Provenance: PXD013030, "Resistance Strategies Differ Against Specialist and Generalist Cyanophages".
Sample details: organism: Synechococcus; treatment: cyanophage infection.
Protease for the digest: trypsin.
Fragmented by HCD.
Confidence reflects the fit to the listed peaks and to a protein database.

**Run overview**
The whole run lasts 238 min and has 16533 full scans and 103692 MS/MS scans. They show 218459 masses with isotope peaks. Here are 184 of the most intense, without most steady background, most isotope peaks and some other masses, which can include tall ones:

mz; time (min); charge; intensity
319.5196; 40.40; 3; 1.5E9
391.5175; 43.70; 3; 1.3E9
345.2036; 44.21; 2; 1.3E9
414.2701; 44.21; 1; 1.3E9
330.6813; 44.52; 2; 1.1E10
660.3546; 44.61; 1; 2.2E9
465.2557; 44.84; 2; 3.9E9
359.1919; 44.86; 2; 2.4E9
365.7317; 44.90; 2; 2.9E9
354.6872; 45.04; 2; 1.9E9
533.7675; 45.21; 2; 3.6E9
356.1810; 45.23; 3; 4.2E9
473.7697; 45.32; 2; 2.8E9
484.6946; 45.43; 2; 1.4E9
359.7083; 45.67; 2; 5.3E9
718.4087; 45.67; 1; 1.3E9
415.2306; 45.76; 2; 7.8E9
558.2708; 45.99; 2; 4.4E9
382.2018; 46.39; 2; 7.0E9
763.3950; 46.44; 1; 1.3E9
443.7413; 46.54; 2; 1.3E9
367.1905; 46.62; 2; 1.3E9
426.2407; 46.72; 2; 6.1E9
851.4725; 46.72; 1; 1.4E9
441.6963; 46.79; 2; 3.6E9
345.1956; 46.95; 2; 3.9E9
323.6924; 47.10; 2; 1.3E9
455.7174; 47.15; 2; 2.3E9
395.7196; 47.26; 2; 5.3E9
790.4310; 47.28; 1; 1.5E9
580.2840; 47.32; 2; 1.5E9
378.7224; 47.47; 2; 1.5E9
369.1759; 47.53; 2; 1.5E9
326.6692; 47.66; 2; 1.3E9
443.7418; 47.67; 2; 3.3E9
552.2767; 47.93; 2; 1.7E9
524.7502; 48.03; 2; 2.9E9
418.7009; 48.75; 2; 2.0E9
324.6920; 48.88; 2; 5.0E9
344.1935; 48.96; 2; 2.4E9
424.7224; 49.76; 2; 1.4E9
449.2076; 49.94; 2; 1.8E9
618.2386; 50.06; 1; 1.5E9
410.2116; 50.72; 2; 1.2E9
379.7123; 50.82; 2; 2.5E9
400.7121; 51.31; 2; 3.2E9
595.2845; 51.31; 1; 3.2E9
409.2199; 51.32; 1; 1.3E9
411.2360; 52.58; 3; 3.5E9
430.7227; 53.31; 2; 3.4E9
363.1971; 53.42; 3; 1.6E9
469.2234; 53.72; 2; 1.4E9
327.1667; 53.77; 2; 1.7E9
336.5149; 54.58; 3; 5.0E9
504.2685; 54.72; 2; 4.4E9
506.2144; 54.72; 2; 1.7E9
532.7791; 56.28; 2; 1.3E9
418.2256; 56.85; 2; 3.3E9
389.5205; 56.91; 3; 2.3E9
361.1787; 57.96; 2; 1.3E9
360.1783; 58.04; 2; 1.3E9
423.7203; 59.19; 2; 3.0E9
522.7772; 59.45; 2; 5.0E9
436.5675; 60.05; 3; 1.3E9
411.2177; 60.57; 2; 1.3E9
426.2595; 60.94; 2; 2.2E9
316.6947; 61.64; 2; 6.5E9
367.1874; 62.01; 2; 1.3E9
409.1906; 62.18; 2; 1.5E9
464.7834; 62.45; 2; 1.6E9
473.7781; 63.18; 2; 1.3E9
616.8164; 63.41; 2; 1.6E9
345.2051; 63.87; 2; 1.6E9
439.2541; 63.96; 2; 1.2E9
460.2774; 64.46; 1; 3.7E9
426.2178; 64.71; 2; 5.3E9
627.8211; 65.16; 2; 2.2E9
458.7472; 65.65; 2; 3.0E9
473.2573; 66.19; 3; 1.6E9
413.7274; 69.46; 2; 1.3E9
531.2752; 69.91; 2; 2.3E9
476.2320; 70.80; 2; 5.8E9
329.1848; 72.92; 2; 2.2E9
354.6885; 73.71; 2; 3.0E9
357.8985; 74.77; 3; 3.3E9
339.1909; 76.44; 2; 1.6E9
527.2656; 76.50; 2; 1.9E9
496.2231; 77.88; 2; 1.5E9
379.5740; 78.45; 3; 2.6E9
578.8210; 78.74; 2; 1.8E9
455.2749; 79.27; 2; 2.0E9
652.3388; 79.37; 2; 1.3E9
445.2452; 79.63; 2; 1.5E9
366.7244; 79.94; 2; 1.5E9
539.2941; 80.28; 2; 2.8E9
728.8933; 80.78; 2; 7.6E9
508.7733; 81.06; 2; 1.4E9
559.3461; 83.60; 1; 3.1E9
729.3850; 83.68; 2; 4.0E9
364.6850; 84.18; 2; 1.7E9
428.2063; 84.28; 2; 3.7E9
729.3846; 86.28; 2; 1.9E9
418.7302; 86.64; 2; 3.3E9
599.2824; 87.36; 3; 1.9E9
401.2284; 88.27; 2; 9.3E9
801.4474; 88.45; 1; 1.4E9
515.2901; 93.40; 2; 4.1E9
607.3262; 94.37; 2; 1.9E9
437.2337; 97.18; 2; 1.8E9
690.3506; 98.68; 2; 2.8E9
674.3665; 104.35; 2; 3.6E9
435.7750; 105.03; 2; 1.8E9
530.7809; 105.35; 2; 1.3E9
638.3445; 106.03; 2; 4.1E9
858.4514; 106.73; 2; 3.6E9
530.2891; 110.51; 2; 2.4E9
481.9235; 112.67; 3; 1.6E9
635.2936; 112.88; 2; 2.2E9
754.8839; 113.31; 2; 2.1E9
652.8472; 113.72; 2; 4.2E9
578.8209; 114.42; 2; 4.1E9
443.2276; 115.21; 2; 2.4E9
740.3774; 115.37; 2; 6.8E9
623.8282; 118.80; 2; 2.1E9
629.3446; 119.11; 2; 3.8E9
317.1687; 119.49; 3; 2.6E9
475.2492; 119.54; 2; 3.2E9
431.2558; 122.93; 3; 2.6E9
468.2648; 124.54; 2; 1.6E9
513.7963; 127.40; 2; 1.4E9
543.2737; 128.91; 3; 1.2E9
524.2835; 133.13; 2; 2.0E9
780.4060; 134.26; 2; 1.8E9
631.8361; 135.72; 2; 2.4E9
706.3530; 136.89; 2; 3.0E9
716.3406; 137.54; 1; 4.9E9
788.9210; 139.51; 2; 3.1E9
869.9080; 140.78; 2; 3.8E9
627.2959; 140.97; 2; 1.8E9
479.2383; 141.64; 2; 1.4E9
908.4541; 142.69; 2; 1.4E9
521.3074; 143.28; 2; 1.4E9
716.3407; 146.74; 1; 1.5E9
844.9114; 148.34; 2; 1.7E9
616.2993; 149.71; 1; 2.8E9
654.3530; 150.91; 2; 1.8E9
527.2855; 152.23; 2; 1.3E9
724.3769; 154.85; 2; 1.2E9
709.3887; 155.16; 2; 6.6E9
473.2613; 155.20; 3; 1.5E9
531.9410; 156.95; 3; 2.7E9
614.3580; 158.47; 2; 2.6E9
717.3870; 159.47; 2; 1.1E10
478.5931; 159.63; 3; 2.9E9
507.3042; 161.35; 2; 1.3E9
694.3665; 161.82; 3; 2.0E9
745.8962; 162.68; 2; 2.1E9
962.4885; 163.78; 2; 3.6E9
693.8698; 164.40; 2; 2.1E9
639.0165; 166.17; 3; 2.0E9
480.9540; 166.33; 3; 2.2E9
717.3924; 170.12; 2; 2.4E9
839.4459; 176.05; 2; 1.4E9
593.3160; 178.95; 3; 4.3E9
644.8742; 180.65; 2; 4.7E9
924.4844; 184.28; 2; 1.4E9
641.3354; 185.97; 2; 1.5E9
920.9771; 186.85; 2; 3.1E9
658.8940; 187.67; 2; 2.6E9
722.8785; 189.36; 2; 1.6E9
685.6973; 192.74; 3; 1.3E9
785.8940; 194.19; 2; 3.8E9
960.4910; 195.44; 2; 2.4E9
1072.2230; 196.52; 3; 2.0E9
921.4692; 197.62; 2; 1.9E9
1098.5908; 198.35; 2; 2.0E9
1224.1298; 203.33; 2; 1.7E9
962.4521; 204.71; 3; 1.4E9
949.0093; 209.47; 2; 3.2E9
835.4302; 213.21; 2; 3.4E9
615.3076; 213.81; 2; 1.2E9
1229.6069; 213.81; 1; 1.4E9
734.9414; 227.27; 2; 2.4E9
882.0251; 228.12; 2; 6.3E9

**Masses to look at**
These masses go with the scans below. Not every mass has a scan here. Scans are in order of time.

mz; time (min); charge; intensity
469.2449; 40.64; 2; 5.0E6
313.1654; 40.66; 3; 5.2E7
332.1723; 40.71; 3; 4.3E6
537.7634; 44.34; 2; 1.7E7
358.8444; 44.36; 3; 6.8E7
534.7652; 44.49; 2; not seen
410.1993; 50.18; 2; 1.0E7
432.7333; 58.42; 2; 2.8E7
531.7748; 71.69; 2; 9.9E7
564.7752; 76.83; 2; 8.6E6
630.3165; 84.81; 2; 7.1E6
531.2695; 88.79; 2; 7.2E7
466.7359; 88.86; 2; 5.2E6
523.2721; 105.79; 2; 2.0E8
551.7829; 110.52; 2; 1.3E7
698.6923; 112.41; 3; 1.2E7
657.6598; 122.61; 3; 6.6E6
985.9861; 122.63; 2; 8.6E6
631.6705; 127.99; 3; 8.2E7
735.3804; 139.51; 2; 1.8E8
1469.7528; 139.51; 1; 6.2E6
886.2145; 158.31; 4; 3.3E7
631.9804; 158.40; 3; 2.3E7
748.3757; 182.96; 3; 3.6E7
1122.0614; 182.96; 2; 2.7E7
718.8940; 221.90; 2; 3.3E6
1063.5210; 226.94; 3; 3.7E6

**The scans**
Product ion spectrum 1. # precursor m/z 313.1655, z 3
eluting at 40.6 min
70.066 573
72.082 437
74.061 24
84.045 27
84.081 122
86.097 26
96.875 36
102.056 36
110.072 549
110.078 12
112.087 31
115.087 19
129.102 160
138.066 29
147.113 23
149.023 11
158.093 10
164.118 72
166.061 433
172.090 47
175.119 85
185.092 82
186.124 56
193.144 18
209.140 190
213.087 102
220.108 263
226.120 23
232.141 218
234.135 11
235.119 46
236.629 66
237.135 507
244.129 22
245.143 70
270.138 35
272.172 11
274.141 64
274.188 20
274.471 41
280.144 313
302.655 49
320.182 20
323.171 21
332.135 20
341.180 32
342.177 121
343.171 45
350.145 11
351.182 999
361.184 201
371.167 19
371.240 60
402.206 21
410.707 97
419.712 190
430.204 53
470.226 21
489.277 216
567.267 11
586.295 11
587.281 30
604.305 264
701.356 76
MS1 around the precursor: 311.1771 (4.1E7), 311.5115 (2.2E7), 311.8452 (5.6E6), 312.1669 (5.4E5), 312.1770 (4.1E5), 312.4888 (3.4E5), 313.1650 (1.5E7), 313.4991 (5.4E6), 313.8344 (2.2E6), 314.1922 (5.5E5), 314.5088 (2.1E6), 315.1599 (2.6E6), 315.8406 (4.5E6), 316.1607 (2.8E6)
Peak labels: y1+ +R 175.119, y2+ +G 232.141, y3+ +E 361.184, y4+ +K 489.277, y4++ 245.143, y5+ +D 604.305, y5++ 302.655, y6+ +P 701.356, y6++ 351.182, y7++ +H 419.712, y7+++ 280.144, b2+ +VH 237.135, y1-NH3+ 158.093, y3-H2O+ 343.171, y3-H2O++ 172.090, y4-NH3++ 236.629, y5-H2O+ 586.295, y5-NH3+ 587.281, y6-H2O++ 342.177, y7-H2O++ 410.707, a2+ 209.140, PD-CO internal 185.092, PD internal 213.087, HP internal 235.119, DK internal 244.129, PDK internal 341.180, HPD internal 350.145, PDKE internal 470.226, imm. P 70.066, imm. V 72.082, imm. E-H2O 84.045, imm. K-NH3 84.081, imm. E 102.056, imm. H 110.072, imm. R-NH3 112.087
Match: VHPDKEGR
Est. probability: 0.90

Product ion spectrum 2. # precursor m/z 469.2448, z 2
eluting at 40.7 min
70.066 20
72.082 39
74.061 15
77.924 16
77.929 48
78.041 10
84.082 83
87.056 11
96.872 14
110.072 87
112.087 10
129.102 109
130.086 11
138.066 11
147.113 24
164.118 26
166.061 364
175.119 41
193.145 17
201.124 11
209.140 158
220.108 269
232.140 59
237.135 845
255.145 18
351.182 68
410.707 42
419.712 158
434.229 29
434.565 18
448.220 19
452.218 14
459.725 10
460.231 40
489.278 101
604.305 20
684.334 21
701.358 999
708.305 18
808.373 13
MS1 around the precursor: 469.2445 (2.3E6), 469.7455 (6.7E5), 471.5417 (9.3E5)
The same neutral mass as scan 1, in a different charge state and at about the same time. Recurring here: that scan's b2+, y1+, y2+, y4+, y5+, y6+, y6++ and y7++.
Peak labels: y1+ +R 175.119, y2+ +G 232.140, y4+ +KE 489.278, y5+ +D 604.305, y6+ +P 701.358, y6++ 351.182, y7++ +H 419.712, b2+ +VH 237.135, y6-NH3+ 684.334, y7-H2O++ 410.707, a2+ 209.140, imm. P 70.066, imm. V 72.082, imm. K-NH3 84.082, imm. H 110.072, imm. R-NH3 112.087
Match: VHPDKEGR
Est. probability: 0.99

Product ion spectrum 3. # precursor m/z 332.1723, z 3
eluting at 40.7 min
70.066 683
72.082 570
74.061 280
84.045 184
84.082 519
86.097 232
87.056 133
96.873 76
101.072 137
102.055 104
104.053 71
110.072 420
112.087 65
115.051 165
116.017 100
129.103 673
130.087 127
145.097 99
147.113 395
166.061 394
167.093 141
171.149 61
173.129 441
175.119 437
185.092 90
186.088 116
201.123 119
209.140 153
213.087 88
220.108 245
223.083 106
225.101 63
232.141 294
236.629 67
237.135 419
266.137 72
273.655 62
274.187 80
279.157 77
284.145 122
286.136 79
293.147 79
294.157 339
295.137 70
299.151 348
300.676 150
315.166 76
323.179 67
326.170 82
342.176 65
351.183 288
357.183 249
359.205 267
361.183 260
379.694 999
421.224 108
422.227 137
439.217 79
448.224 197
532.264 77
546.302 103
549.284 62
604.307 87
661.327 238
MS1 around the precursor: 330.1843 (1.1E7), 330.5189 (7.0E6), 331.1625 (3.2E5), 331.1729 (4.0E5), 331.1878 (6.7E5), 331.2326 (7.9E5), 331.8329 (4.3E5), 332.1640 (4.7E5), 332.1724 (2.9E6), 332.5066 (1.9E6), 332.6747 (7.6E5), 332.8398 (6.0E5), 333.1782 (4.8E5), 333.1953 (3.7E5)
Peak labels: none
Match: no reliable match

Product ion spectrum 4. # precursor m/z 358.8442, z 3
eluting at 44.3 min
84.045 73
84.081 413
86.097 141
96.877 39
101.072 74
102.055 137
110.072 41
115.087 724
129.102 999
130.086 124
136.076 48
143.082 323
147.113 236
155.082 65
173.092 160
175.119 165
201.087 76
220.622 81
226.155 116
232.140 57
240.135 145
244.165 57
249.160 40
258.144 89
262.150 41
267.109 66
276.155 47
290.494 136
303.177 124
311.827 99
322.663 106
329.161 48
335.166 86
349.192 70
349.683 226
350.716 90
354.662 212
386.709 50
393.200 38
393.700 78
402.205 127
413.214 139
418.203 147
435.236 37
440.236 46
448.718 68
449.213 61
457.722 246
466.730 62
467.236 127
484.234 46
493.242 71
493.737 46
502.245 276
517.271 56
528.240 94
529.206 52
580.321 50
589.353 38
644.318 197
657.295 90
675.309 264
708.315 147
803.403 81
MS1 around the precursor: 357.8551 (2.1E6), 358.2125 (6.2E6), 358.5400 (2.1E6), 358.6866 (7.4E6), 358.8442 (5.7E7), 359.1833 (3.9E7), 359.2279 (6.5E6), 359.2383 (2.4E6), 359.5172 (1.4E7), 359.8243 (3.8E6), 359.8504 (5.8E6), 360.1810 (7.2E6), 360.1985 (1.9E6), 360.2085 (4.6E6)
Peak labels: y1+ +K 147.113, y2+ +E 276.155, y3+ +H 413.214, y4+ +D 528.240, y5+ +F 675.309, y6+ +K 803.403, y6++ 402.205, y7++ +E 466.730, y8++ +A 502.245, y8+++ 335.166, b2+ +AA 143.082, y1-H2O+ 129.102, y1-NH3+ 130.086, y2-H2O+ 258.144, y5-H2O+ 657.295, y6-H2O++ 393.200, y7-H2O++ 457.722, y8-H2O++ 493.242, y8-NH3++ 493.737, a2+ 115.087, FDHE internal 529.206, imm. E-H2O 84.045, imm. K-NH3 84.081, imm. E 102.055, imm. H 110.072
Match: AAEKFDHEK
Est. probability: 0.90

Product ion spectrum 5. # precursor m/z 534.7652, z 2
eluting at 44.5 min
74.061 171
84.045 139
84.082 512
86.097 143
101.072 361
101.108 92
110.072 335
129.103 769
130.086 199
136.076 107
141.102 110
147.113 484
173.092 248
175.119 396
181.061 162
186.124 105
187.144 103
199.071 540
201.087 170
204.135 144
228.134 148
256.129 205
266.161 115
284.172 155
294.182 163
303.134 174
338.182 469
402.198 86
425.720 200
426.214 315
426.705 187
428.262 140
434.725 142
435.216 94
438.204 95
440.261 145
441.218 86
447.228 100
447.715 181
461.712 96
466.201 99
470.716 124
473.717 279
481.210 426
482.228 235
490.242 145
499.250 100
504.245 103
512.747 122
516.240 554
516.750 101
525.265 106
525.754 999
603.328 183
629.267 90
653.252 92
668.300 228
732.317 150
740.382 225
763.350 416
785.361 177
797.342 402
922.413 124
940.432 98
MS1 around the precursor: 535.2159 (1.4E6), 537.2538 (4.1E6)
Peak labels: y1+ +K 147.113, y2+ +H 284.172, y4+ +GV 440.261, y5+ +Y 603.328, y6+ +H 740.382, y7++ +Q 434.725, y8++ +E 499.250, b2+ +AE 201.087, b4+ +QH 466.201, b5+ +Y 629.267, b7+ +GV 785.361, b8+ +H 922.413, b8++ 461.712, y1-H2O+ 129.103, y1-NH3+ 130.086, y2-H2O+ 266.161, y7-NH3++ 426.214, y8-H2O++ 490.242, a2+ 173.092, precursor-H2O++ 525.754, imm. E-H2O 84.045, imm. K-NH3 84.082, imm. Q 101.072, imm. K 101.108, imm. H 110.072, imm. Y 136.076
Match: AEQHYGVHK
Est. probability: 0.99

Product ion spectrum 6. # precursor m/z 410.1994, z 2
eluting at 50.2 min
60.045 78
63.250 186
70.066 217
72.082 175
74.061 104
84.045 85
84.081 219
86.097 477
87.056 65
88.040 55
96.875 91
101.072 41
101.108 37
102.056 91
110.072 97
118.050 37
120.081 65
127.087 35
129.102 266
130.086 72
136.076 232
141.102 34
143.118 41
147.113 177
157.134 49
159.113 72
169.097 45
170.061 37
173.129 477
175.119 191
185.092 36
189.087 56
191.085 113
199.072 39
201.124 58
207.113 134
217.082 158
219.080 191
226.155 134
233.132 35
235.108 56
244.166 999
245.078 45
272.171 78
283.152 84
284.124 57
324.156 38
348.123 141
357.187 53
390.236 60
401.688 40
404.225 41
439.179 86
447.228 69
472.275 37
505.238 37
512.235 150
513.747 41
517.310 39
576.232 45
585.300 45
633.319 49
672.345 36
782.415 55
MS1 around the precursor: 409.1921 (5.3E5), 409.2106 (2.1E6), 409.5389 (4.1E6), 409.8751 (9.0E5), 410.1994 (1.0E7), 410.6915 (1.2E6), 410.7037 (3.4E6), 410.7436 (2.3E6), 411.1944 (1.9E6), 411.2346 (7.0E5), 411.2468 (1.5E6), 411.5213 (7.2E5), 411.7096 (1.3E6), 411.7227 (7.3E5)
Peak labels: y1+ +K 147.113, y2+ +P 244.166, y4+ +ID 472.275, b2+ +M[Oxidation]A 219.080, b3+ +E 348.123, b5+ +ID 576.232, y1-H2O+ 129.102, y1-NH3+ 130.086, y2-H2O+ 226.155, b3-CH4SO+ 284.124, b5-CH4SO+ 512.235, a2+ 191.085, precursor-NH3++ 401.688, imm. P 70.066, imm. E-H2O 84.045, imm. K-NH3 84.081, imm. L/I 86.097, imm. D 88.040, imm. K 101.108, imm. E 102.056
Match: M[Oxidation]AEIDPK
Est. probability: 0.99

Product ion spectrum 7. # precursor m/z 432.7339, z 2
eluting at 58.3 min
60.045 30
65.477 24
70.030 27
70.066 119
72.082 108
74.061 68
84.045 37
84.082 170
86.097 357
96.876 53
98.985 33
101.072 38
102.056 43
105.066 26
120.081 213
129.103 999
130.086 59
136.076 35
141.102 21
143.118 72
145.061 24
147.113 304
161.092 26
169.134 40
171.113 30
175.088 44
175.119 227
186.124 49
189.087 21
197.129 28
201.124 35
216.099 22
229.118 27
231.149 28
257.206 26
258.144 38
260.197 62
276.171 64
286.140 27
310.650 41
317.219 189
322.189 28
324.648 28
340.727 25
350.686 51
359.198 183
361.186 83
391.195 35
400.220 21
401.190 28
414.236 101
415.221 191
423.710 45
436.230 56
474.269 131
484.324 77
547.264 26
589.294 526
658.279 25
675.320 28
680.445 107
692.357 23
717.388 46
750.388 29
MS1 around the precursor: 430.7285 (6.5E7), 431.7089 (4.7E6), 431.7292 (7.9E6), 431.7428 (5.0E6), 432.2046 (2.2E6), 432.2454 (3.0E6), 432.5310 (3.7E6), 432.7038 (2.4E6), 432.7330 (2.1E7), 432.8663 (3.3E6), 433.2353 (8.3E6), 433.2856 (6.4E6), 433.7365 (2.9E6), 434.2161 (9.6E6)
Peak labels: y1+ +R 175.119, y3+ +AD 361.186, y4+ +L 474.269, y5+ +D 589.294, y6+ +K 717.388, y6++ 359.198, b2+ +FK 276.171, b3+ +D 391.195, y6-NH3++ 350.686, imm. K-NH3 84.082, imm. L/I 86.097, imm. F 120.081
Match: FKDLADR
Est. probability: 0.98

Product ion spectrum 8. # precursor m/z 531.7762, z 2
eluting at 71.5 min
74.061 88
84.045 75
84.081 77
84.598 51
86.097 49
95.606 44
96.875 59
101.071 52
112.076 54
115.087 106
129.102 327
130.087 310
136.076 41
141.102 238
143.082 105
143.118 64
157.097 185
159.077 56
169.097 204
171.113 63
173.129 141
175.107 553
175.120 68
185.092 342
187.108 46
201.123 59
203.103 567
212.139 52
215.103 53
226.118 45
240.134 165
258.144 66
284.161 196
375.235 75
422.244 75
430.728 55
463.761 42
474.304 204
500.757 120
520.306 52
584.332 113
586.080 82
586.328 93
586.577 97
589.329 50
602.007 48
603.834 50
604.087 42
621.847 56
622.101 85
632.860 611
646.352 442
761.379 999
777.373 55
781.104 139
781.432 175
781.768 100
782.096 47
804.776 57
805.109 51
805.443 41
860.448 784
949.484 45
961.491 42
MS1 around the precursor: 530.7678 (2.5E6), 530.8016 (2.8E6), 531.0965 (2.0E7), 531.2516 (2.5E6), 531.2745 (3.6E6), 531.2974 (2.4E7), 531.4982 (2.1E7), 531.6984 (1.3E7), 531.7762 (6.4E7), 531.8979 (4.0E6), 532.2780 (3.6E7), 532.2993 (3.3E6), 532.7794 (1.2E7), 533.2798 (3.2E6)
Peak labels: y1+ +R 175.120, y3+ +TV 375.235, y4+ +V 474.304, y5+ +D 589.329, y6+ +G 646.352, y7+ +N[Deamidated] 761.379, y8+ +V 860.448, y8++ 430.728, y9+ +T 961.491, b2+ +TT 203.103, b2-H2O+ 185.092, b3-H2O+ 284.161, a1+ 74.061, a2+ 175.107, TV-CO internal 173.129, VN[Deamidated]-CO internal 187.108, TV internal 201.123, VN[Deamidated] internal 215.103
Match: TTVN[Deamidated]GDVTVR
Est. probability: 0.99

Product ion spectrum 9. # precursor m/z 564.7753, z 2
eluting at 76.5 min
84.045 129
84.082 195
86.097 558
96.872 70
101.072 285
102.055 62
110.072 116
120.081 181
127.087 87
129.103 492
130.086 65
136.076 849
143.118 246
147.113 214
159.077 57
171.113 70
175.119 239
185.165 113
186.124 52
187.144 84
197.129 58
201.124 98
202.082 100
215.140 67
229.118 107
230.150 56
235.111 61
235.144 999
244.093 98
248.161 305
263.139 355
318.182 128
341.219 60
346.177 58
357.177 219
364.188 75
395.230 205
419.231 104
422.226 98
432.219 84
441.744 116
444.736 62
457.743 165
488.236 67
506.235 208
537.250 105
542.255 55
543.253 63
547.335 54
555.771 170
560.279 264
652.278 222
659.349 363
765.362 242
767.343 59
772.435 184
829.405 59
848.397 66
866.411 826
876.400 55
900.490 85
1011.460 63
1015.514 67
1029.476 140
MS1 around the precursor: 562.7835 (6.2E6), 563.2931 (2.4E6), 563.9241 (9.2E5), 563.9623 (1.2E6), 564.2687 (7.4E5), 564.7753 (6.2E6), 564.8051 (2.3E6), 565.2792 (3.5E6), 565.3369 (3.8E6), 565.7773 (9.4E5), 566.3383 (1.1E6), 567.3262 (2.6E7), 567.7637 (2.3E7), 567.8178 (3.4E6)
Peak labels: y1+ +K 147.113, y2+ +T 248.161, y4+ +SS 422.226, y5+ +D 537.250, y6+ +D 652.278, y7+ +L 765.362, y8+ +T 866.411, y9+ +Y 1029.476, b2+ +VY 263.139, b3+ +T 364.188, y1-H2O+ 129.103, y1-NH3+ 130.086, y2-H2O+ 230.150, y8-H2O+ 848.397, y9-H2O+ 1011.460, y9-H2O++ 506.235, b3-H2O+ 346.177, a2+ 235.144, precursor-H2O++ 555.771, TL-CO internal 187.144, TL-H2O internal 197.129, LD-CO internal 201.124, TL internal 215.140, LD internal 229.118, imm. K-NH3 84.082, imm. L/I 86.097, imm. Y 136.076
Match: VYTLDDSSTK
Est. probability: 0.99

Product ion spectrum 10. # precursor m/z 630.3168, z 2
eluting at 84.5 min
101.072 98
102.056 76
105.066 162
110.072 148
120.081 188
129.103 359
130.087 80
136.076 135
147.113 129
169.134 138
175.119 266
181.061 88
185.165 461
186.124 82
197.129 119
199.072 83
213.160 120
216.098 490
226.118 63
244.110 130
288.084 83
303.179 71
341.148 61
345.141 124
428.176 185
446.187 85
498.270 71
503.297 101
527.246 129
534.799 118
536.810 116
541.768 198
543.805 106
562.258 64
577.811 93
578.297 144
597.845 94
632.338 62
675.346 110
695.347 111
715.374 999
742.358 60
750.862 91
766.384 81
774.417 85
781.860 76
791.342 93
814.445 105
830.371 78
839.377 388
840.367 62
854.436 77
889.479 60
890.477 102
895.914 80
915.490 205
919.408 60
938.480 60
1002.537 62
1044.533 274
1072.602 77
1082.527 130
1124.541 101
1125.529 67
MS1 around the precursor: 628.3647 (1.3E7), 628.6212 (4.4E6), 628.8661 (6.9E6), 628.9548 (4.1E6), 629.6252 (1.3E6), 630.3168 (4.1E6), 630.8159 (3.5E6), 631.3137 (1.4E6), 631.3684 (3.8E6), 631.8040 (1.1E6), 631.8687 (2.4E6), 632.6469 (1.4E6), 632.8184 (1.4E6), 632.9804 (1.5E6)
Peak labels: y1+ +R 175.119, y4+ +QLS 503.297, y6+ +PD 715.374, y7+ +V 814.445, y8+ +T 915.490, y9+ +E 1044.533, b2+ +SQ 216.098, b3+ +E 345.141, b4+ +T 446.187, b2-NH3+ 199.072, b4-H2O+ 428.176, b5-H2O+ 527.246, PDQ internal 341.148, imm. Q 101.072, imm. E 102.056
Match: SQETVPDQLSR
Est. probability: 0.99

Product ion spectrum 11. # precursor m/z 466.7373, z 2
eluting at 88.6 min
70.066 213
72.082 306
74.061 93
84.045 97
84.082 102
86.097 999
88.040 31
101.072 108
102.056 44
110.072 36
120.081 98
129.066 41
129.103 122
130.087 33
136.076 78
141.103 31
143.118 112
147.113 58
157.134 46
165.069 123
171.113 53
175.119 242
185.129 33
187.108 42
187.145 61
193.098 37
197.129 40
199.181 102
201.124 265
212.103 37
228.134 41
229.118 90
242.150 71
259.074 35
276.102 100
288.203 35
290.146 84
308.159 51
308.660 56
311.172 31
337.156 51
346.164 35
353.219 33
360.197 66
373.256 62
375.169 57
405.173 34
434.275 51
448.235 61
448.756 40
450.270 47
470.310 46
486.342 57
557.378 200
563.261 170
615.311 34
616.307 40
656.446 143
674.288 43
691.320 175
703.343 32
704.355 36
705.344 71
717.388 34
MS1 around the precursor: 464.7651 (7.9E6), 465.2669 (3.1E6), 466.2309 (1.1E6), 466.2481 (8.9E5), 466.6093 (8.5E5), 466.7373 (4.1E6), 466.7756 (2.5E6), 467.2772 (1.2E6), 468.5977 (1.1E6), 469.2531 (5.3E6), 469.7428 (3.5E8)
Peak labels: y1+ +R 175.119, y2+ +L 288.203, y3+ +C[Carbamidomethyl] 448.235, y4+ +D 563.261, y5+ +Q 691.320, y5++ 346.164, b2+ +AG 129.066, b3+ +L 242.150, y5-NH3+ 674.288, y5-H2O++ 337.156, a2+ 101.072, imm. Q-NH3 84.045, imm. L/I 86.097, imm. D 88.040
Match: AGLQDC[Carbamidomethyl]LR
Est. probability: 0.99
Likely interfering peptide: M[Oxidation]QVAIVVR [z=2] - b2+ 276.102, y3+ 373.256, b3+ 375.169, y4+ 486.342, y5+ 557.378, y6+ 656.446

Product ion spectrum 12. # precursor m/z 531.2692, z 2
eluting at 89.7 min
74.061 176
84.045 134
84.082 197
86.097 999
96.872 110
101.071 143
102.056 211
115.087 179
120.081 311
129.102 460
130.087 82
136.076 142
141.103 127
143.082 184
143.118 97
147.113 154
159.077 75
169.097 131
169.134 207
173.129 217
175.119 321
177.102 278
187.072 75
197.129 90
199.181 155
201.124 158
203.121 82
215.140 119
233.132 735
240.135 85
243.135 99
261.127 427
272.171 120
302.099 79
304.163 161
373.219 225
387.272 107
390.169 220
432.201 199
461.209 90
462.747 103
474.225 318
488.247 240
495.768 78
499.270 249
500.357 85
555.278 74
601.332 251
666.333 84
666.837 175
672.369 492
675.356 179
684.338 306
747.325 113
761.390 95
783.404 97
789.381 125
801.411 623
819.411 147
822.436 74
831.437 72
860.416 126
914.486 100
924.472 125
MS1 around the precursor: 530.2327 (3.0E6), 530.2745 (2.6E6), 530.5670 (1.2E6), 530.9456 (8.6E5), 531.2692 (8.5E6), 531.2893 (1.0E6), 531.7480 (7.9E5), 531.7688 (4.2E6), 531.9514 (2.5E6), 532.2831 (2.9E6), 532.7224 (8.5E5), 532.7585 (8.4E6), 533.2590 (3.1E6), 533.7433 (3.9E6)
Peak labels: y1+ +R 175.119, y2+ +P 272.171, y3+ +T 373.219, y4+ +D 488.247, y5+ +I 601.332, y6+ +A 672.369, y7+ +E 801.411, y8+ +L 914.486, b2+ +M[Oxidation]L 261.127, b3+ +E 390.169, b4+ +A 461.209, y7-H2O+ 783.404, b2-CH4SO+ 197.129, a2+ 233.132, precursor-CH4SO++ 499.270, imm. T 74.061, imm. E-H2O 84.045, imm. L/I 86.097, imm. E 102.056
Match: M[Oxidation]LEAIDTPR
Est. probability: 0.99

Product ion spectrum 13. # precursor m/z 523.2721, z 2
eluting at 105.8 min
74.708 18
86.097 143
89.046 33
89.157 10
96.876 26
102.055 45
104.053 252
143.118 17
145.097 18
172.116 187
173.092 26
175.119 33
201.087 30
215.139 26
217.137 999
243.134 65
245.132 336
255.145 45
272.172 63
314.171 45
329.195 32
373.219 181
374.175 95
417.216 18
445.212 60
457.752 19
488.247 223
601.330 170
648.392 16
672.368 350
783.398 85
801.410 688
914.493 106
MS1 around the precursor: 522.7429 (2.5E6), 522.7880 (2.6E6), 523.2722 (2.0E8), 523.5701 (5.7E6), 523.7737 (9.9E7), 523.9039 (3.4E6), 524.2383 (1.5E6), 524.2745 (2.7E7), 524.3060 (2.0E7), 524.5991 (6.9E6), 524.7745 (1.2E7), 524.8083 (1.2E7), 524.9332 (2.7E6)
Compared with scan 12, the neutral mass is about 15.99 Da lighter. Recurring here: that scan's y1+, y2+, y3+, y4+, y5+, y6+, y7+ and y8+. Shifted by that mass: scan 12's b2+ to 245.132, b3+ to 374.175, b4+ to 445.212.
Peak labels: y1+ +R 175.119, y2+ +P 272.172, y3+ +T 373.219, y4+ +D 488.247, y5+ +I 601.330, y6+ +A 672.368, y7+ +E 801.410, y8+ +L 914.493, y8++ 457.752, b2+ +ML 245.132, b3+ +E 374.175, b4+ +A 445.212, y2-NH3+ 255.145, y7-H2O+ 783.398, a2+ 217.137, a4+ 417.216, EA-CO internal 173.092, EA internal 201.087, LE-CO internal 215.139, LE internal 243.134, LEA internal 314.171, imm. L/I 86.097, imm. E 102.055, imm. M 104.053
Match: MLEAIDTPR
Est. probability: 0.99

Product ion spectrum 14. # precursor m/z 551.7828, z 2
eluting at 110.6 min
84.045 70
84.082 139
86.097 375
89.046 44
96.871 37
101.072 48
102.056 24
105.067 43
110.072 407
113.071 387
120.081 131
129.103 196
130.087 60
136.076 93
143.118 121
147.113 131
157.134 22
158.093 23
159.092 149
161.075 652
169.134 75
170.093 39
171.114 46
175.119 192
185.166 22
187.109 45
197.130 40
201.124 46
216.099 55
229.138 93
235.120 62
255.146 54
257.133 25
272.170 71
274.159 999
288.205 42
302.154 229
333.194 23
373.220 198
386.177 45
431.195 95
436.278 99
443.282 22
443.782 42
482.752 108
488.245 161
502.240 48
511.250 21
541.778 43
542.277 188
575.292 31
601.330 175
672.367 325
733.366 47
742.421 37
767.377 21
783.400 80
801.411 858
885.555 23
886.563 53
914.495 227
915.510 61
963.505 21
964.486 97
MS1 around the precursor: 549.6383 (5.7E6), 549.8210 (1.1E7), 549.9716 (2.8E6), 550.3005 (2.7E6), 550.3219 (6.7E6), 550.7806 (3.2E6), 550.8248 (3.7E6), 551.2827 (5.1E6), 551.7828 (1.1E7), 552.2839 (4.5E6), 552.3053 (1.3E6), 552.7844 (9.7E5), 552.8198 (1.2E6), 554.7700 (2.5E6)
Compared with scan 13, this peptide measures about 57.02 Da heavier. Shared peaks include that scan's y1+, y2+, y3+, y4+, y5+, y6+, y7+ and y8+. Moved by the same mass: scan 13's b2+ to 302.154, b3+ to 431.195.
Peak labels: y1+ +R 175.119, y2+ +P 272.170, y3+ +T 373.220, y4+ +D 488.245, y5+ +I 601.330, y6+ +A 672.367, y7+ +E 801.411, y8+ +L 914.495, b2+ +[Carbamidomethyl]-ML 302.154, b3+ +E 431.195, y1-NH3+ 158.093, y2-NH3+ 255.146, y7-H2O+ 783.400, a1+ 161.075, a2+ 274.159, imm. E-H2O 84.045, imm. L/I 86.097, imm. E 102.056
Match: [Carbamidomethyl]-MLEAIDTPR
Est. probability: 0.75
Alternatives: M[Carbamidomethyl]LEAIDTPR (confidence 0.10)
The site of the modification is ambiguous.

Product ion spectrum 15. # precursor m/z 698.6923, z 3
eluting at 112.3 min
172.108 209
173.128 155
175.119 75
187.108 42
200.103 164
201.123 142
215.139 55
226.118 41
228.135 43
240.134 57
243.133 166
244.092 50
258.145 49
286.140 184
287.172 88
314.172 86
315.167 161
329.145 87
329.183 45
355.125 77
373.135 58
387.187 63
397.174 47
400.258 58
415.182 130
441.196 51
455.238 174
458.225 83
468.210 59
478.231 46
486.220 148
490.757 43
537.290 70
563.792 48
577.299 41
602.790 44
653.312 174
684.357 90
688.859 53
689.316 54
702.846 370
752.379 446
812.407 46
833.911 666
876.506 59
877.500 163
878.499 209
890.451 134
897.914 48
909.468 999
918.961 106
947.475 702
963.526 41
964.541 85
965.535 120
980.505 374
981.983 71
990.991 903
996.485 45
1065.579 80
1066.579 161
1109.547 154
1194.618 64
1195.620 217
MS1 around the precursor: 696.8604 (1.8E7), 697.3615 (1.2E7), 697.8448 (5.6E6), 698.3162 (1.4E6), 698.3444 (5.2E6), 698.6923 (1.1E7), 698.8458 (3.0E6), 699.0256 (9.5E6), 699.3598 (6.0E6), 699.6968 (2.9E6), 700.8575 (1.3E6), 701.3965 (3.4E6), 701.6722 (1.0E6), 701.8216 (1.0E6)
Peak labels: y1+ +R 175.119, y11++ 602.790, y12++ +T 653.312, y13++ +V 702.846, y14++ +V 752.379, y15++ +Y 833.911, y16++ +L 890.451, y17++ +G 918.961, y18++ +G 947.475, y19++ +S 990.991, b2+ +IS 201.123, b3+ +G 258.145, b4+ +G 315.167, y19-H2O++ 981.983, b3-H2O+ 240.134, a2+ 173.128, a4+ 287.172, GGL internal 228.135, GEG internal 244.092, GEGE internal 373.135
Match: ISGGLYVVTASQGEGESQRR
Est. probability: 0.99

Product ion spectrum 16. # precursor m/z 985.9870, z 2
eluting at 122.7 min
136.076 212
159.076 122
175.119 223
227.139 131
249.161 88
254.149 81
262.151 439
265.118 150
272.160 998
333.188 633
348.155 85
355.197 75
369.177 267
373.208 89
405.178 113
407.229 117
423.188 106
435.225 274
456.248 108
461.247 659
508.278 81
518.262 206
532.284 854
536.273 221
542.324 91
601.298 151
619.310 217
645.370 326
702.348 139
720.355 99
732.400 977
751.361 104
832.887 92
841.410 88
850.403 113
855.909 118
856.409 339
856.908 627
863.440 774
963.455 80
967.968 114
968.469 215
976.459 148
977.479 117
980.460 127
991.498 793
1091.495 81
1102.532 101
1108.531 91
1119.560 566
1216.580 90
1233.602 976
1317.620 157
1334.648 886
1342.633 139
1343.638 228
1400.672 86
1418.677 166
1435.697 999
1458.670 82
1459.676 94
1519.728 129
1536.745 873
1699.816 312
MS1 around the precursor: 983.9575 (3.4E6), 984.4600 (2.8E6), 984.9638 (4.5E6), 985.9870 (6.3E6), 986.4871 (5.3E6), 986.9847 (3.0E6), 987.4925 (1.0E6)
Peak labels: y1+ +R 175.119, y2+ +S 262.151, y3+ +A 333.188, y4+ +Q 461.247, y5+ +A 532.284, y6+ +L 645.370, y7+ +S 732.400, y8+ +M 863.440, y9+ +Q 991.498, y10+ +Q 1119.560, y11+ +N 1233.602, y12+ +T 1334.648, y13+ +T 1435.697, y14+ +T 1536.745, y15+ +Y 1699.816, y15++ 850.403, b2+ +SA 159.076, b3+ +I 272.160, b4+ +Y 435.225, b5+ +T 536.273, b10+ 1108.531, y10-NH3+ 1102.532, y11-NH3+ 1216.580, y12-NH3+ 1317.620, y13-NH3+ 1418.677, y14-NH3+ 1519.728, y15-H2O++ 841.410, b3-H2O+ 254.149, b5-H2O+ 518.262, b6-H2O+ 619.310, b7-H2O+ 720.355, b10-NH3+ 1091.495, a4+ 407.229, a5+ 508.278, precursor-NH3++ 977.479, YT internal 265.118, imm. Y 136.076
Match: SAIYTTTNQQMSLAQASR
Est. probability: 0.99

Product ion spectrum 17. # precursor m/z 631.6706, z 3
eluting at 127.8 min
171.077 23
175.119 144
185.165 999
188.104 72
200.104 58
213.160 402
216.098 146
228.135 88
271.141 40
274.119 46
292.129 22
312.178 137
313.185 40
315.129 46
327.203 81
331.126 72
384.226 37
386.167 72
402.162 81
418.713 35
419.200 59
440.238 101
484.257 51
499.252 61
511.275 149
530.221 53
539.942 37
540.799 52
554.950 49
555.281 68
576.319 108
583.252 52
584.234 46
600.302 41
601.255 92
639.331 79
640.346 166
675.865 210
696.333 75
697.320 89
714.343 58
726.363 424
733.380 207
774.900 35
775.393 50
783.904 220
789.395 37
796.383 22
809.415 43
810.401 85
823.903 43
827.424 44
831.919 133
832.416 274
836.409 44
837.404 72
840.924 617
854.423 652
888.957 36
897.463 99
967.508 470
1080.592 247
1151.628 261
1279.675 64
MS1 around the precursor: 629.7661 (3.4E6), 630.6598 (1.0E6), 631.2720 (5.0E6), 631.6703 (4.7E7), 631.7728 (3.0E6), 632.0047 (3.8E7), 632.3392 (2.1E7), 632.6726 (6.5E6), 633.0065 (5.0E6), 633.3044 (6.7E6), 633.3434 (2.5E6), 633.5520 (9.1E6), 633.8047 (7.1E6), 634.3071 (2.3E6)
Peak labels: y1+ +R 175.119, y2+ +H 312.178, y3+ +Q 440.238, y4+ +A 511.275, y5+ +Q 639.331, y6+ +S 726.363, y7+ +Q 854.423, y8+ +I 967.508, y8++ 484.257, y9+ +L 1080.592, y9++ 540.799, y10+ +A 1151.628, y10++ 576.319, y11++ +Q 640.346, y12++ +A 675.865, y13++ +D 733.380, y14++ +T 783.904, y15++ +N 840.924, y16++ +L 897.463, b2+ +VL 213.160, b3+ +N 327.203, y7-H2O+ 836.409, y7-NH3+ 837.404, y7-H2O++ 418.713, y7-NH3++ 419.200, y14-H2O++ 774.900, y14-NH3++ 775.393, y15-H2O++ 831.919, y15-NH3++ 832.416, y16-NH3++ 888.957, b8-NH3+ 796.383, a2+ 185.165, NT-CO internal 188.104, AQ internal 200.104, NT internal 216.098, LN internal 228.135, AQA internal 271.141, QAL internal 313.185, DAQ internal 315.129, NTD internal 331.126, AQAL internal 384.226, DAQA internal 386.167, NTDA internal 402.162
Match: VLNTDAQALIQSQAQHR
Est. probability: 0.99

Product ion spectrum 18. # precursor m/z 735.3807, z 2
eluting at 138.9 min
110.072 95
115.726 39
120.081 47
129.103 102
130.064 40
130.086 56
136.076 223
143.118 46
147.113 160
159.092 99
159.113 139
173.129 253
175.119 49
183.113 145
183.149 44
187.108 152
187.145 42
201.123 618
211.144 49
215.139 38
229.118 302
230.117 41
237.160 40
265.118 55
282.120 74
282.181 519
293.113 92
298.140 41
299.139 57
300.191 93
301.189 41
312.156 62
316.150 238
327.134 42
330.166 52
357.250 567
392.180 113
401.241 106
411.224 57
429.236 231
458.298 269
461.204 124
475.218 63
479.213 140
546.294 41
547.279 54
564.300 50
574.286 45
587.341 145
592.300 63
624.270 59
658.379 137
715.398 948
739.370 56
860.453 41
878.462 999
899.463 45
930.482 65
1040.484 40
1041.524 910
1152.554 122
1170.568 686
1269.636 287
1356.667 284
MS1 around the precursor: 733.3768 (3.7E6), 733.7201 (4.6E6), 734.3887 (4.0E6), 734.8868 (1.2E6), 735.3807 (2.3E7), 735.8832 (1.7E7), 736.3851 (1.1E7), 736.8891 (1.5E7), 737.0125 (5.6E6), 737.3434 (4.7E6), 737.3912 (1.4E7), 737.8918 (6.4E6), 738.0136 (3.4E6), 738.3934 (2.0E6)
Peak labels: y1+ +K 147.113, y3+ +PL 357.250, y4+ +T 458.298, y5+ +E 587.341, y6+ +A 658.379, y7+ +G 715.398, y8+ +Y 878.462, y9+ +Y 1041.524, y10+ +E 1170.568, y11+ +V 1269.636, y12+ +S 1356.667, b2+ +IS 201.123, b3+ +V 300.191, b4+ +E 429.236, b5+ +Y 592.300, y1-H2O+ 129.103, y1-NH3+ 130.086, y8-H2O+ 860.453, y10-H2O+ 1152.554, b2-H2O+ 183.113, b3-H2O+ 282.181, b4-H2O+ 411.224, b5-H2O+ 574.286, a2+ 173.129, a4+ 401.241, a5+ 564.300, SV-CO internal 159.113, PL-CO internal 183.149, SV internal 187.108, PL internal 211.144, VE internal 229.118, EY-CO internal 265.118, EY internal 293.113, SVE-H2O internal 298.140, YY-CO internal 299.139, SVE internal 316.150, YY internal 327.134, VEY internal 392.180, SVEY internal 479.213, imm. Y 136.076
Match: ISVEYYGAETPLK
Est. probability: 0.99

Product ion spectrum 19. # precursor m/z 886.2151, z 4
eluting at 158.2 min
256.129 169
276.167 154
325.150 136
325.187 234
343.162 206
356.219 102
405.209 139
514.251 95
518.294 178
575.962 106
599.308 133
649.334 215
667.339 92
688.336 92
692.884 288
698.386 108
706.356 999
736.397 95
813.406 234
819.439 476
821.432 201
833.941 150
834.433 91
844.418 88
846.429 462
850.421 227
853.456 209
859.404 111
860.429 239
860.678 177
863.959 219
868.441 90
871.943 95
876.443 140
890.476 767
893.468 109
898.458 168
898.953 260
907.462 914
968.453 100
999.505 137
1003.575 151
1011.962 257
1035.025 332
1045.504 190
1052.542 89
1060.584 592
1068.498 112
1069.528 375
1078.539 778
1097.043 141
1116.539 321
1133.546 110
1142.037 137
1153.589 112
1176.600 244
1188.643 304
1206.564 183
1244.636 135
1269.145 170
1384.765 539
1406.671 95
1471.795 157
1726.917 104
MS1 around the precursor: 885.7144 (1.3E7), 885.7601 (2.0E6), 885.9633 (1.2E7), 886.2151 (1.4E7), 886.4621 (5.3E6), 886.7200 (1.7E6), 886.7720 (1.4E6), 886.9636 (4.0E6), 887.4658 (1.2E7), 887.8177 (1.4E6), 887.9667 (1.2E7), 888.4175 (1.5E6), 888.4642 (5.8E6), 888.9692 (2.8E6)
Peak labels: y2+ +TR 276.167, y3+ +E 405.209, y4+ +I 518.294, y5+ +M 649.334, y6+ +G 706.356, y7+ +L 819.439, y8+ +A 890.476, y10+ +GI 1060.584, y11+ +Q 1188.643, y13+ +PV 1384.765, y13++ 692.884, y14+ +S 1471.795, y14++ 736.397, y17+ +P[Oxidation]AA 1726.917, y17++ 863.959, b8+ 688.336, b11+ +GGG 859.404, b13+ +SV 1045.504, b14+ +A 1116.539, b15+ +K 1244.636, b20++ 871.943, b21++ +A 907.462, b23++ +P[Oxidation]A 999.505, b24++ +A 1035.025, b25++ +S 1078.539, b27++ +PV 1176.600, b29++ +QG 1269.145, b29+++ 846.429, b13-H2O++ 514.251, b21-H2O++ 898.458, b21-NH3++ 898.953, b25-H2O++ 1069.528, AP[Oxidation]A internal 256.129, PVQ internal 325.187, P[Oxidation]AAS internal 343.162
Match: RSAASGSAGGGSVAKPVSNTAP[Oxidation]AASPVQGIALGMIETR via the M+2 peak
Est. probability: 0.99

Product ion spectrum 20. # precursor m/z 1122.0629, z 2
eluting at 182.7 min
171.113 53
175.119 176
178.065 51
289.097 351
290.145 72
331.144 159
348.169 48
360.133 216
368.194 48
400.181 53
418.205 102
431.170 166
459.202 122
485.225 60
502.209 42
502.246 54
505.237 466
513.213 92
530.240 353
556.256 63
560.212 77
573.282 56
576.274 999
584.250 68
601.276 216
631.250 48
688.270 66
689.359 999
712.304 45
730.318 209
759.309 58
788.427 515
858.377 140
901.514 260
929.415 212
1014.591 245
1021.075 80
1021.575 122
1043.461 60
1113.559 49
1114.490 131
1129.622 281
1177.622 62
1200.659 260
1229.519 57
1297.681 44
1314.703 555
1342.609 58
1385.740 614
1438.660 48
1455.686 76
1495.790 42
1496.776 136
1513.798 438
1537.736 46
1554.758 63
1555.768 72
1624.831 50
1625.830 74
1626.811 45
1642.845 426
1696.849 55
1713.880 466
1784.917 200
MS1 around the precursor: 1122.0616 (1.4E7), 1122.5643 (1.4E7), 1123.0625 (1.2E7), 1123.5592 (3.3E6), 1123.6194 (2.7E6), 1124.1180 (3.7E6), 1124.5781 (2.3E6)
Peak labels: y1+ +R 175.119, y2+ +D 290.145, y3+ +Q 418.205, y4+ +S 505.237, y5+ +A 576.274, y6+ +I 689.359, y7+ +V 788.427, y8+ +L 901.514, y9+ +L 1014.591, y10+ +D 1129.622, y11+ +A 1200.659, y12+ +N 1314.703, y13+ +A 1385.740, y14+ +Q 1513.798, y15+ +E 1642.845, y16+ +A 1713.880, y17+ +A 1784.917, b2+ +AV 171.113, b3+ +C[Carbamidomethyl] 331.144, b4+ +Q 459.202, b5+ +A 530.240, b6+ +A 601.276, b7+ +E 730.318, b8+ +Q 858.377, b9+ +A 929.415, b10+ +N 1043.461, b11+ +A 1114.490, b12+ +D 1229.519, b13+ +L 1342.609, b14+ +L 1455.686, b15+ +V 1554.758, y12-NH3+ 1297.681, y14-H2O+ 1495.790, y14-NH3+ 1496.776, y15-H2O+ 1624.831, y16-NH3+ 1696.849, b5-NH3+ 513.213, b6-NH3+ 584.250, b7-H2O+ 712.304, b14-NH3+ 1438.660, b15-NH3+ 1537.736, a5+ 502.246, a6+ 573.282, C[Carbamidomethyl]Q internal 289.097, C[Carbamidomethyl]QA internal 360.133, QAAE internal 400.181, C[Carbamidomethyl]QAA internal 431.170, b15+ isotope 1555.768, y15-H2O+ isotope 1625.830
Match: AVC[Carbamidomethyl]QAAEQANADLLVIASQDR
Est. probability: 0.99

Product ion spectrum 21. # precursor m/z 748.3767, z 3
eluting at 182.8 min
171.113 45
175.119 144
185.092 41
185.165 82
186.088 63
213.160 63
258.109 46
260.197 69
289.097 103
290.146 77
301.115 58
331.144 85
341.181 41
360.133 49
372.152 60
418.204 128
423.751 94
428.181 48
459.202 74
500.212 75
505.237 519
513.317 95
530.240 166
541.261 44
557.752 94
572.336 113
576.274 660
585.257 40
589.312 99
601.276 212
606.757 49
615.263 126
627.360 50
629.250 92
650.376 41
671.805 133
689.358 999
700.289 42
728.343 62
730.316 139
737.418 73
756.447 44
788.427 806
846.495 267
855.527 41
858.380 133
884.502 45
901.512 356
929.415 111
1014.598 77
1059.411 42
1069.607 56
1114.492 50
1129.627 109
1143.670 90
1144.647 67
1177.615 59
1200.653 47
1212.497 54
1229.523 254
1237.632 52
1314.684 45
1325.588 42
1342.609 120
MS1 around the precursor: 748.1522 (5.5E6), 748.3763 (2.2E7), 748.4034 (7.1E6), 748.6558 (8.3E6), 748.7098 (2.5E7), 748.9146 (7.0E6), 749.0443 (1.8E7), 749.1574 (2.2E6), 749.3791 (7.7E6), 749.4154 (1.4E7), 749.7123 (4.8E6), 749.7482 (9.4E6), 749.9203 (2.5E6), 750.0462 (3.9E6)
The same neutral mass as scan 20, in a different charge state and at about the same time. The peaks in common include that scan's y4+, y5+, y6+, y7+, y8+, y9+, y10+ and y11+.
Peak labels: y1+ +R 175.119, y2+ +D 290.146, y3+ +Q 418.204, y4+ +S 505.237, y5+ +A 576.274, y6+ +I 689.358, y7+ +V 788.427, y8+ +L 901.512, y9+ +L 1014.598, y10+ +D 1129.627, y11+ +A 1200.653, b2+ +AV 171.113, b3+ +C[Carbamidomethyl] 331.144, b4+ +Q 459.202, b5+ +A 530.240, b6+ +A 601.276, b7+ +E 730.316, b8+ +Q 858.380, b9+ +A 929.415, b11+ +NA 1114.492, b12+ +D 1229.523, b13+ +L 1342.609, b12-NH3+ 1212.497, b13-NH3+ 1325.588, LV-CO internal 185.165, AN internal 186.088, LV internal 213.160, EQ internal 258.109, C[Carbamidomethyl]Q internal 289.097, NAD internal 301.115, C[Carbamidomethyl]QA internal 360.133, ANAD internal 372.152
Match: AVC[Carbamidomethyl]QAAEQANADLLVIASQDR
Est. probability: 0.99

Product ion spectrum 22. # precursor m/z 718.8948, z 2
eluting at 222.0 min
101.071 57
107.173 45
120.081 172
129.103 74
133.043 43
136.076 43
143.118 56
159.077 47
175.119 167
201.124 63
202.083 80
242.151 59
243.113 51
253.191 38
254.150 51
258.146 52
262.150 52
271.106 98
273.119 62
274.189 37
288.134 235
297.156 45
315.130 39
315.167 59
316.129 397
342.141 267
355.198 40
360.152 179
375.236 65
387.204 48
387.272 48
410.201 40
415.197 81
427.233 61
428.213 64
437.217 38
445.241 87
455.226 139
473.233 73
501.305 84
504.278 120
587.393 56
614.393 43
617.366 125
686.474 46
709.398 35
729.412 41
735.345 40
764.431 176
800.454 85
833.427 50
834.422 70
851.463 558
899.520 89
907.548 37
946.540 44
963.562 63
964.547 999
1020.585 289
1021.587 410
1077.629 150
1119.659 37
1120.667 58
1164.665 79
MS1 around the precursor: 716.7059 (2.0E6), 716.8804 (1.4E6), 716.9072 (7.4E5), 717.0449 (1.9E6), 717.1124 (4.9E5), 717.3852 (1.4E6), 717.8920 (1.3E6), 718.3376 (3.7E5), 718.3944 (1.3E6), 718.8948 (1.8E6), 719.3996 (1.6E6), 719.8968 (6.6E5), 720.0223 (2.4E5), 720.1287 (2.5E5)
Peak labels: y1+ +R 175.119, y2+ +S 262.150, y3+ +L 375.236, y4+ +E 504.278, y5+ +L 617.366, y6+ +F 764.431, y7+ +S 851.463, y8+ +L 964.547, y9+ +I 1077.629, y10+ +S 1164.665, b2+ +AS 159.077, b3+ +N 273.119, b4+ +S 360.152, b5+ +I 473.233, y8-H2O+ 946.540, b4-H2O+ 342.141, b5-H2O+ 455.226, a5+ 445.241, SI internal 201.124, SN internal 202.083, NSI-H2O internal 297.156, NSI internal 315.167, imm. F 120.081
Match: ASNSILSFLELSR
Est. probability: 0.99

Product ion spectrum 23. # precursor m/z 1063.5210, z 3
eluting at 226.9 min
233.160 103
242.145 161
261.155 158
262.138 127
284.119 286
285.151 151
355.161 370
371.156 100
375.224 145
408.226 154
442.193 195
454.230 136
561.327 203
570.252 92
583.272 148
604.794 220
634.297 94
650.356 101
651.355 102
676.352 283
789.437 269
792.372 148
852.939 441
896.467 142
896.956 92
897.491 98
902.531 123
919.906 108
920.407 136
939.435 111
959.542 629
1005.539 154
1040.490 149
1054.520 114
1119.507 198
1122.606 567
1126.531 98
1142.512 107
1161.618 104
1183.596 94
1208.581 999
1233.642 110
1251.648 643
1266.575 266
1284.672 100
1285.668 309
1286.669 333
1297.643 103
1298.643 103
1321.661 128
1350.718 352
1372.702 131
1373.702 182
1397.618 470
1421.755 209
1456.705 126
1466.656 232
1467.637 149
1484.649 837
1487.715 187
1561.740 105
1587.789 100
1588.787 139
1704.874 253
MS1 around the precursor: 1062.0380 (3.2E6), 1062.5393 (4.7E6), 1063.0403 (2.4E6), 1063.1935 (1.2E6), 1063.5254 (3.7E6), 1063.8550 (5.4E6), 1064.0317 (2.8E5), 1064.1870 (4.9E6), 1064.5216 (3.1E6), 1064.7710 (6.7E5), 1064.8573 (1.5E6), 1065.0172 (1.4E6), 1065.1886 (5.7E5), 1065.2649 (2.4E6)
Peak labels: y6+ 634.297, y8+ +SA 792.372, y9+ +F 939.435, y10+ +T 1040.490, y12+ +PA 1208.581, y12++ 604.794, y13+ +L 1321.661, b11+ 1183.596, b12+ +N 1297.643, b12+ isotope 1298.643
Match: GILN[Deamidated]GIDLEAWNPQTDGALPATFSADDLSGK via the M+1 peak
Est. probability: 0.85

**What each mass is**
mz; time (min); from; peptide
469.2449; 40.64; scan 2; VHPDKEGR
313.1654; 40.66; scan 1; VHPDKEGR
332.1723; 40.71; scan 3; unassigned
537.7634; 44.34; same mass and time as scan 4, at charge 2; AAEKFDHEK
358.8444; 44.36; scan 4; AAEKFDHEK
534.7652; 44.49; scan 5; AEQHYGVHK
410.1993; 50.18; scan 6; M[Oxidation]AEIDPK
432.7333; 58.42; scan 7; FKDLADR
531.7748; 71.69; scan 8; TTVN[Deamidated]GDVTVR
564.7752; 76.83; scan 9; VYTLDDSSTK
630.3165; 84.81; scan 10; SQETVPDQLSR
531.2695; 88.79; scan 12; M[Oxidation]LEAIDTPR
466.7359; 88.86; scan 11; AGLQDC[Carbamidomethyl]LR
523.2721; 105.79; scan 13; MLEAIDTPR
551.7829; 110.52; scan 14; [Carbamidomethyl]-MLEAIDTPR (site uncertain)
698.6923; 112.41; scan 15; ISGGLYVVTASQGEGESQRR
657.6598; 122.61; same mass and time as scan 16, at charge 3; SAIYTTTNQQMSLAQASR
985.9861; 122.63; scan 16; SAIYTTTNQQMSLAQASR
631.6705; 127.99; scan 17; VLNTDAQALIQSQAQHR
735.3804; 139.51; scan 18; ISVEYYGAETPLK
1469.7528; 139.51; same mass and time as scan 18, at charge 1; ISVEYYGAETPLK
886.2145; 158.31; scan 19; RSAASGSAGGGSVAKPVSNTAP[Oxidation]AASPVQGIALGMIETR via the M+2 peak
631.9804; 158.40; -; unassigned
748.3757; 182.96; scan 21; AVC[Carbamidomethyl]QAAEQANADLLVIASQDR
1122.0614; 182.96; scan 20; AVC[Carbamidomethyl]QAAEQANADLLVIASQDR
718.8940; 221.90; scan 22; ASNSILSFLELSR
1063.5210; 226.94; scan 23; GILN[Deamidated]GIDLEAWNPQTDGALPATFSADDLSGK via the M+1 peak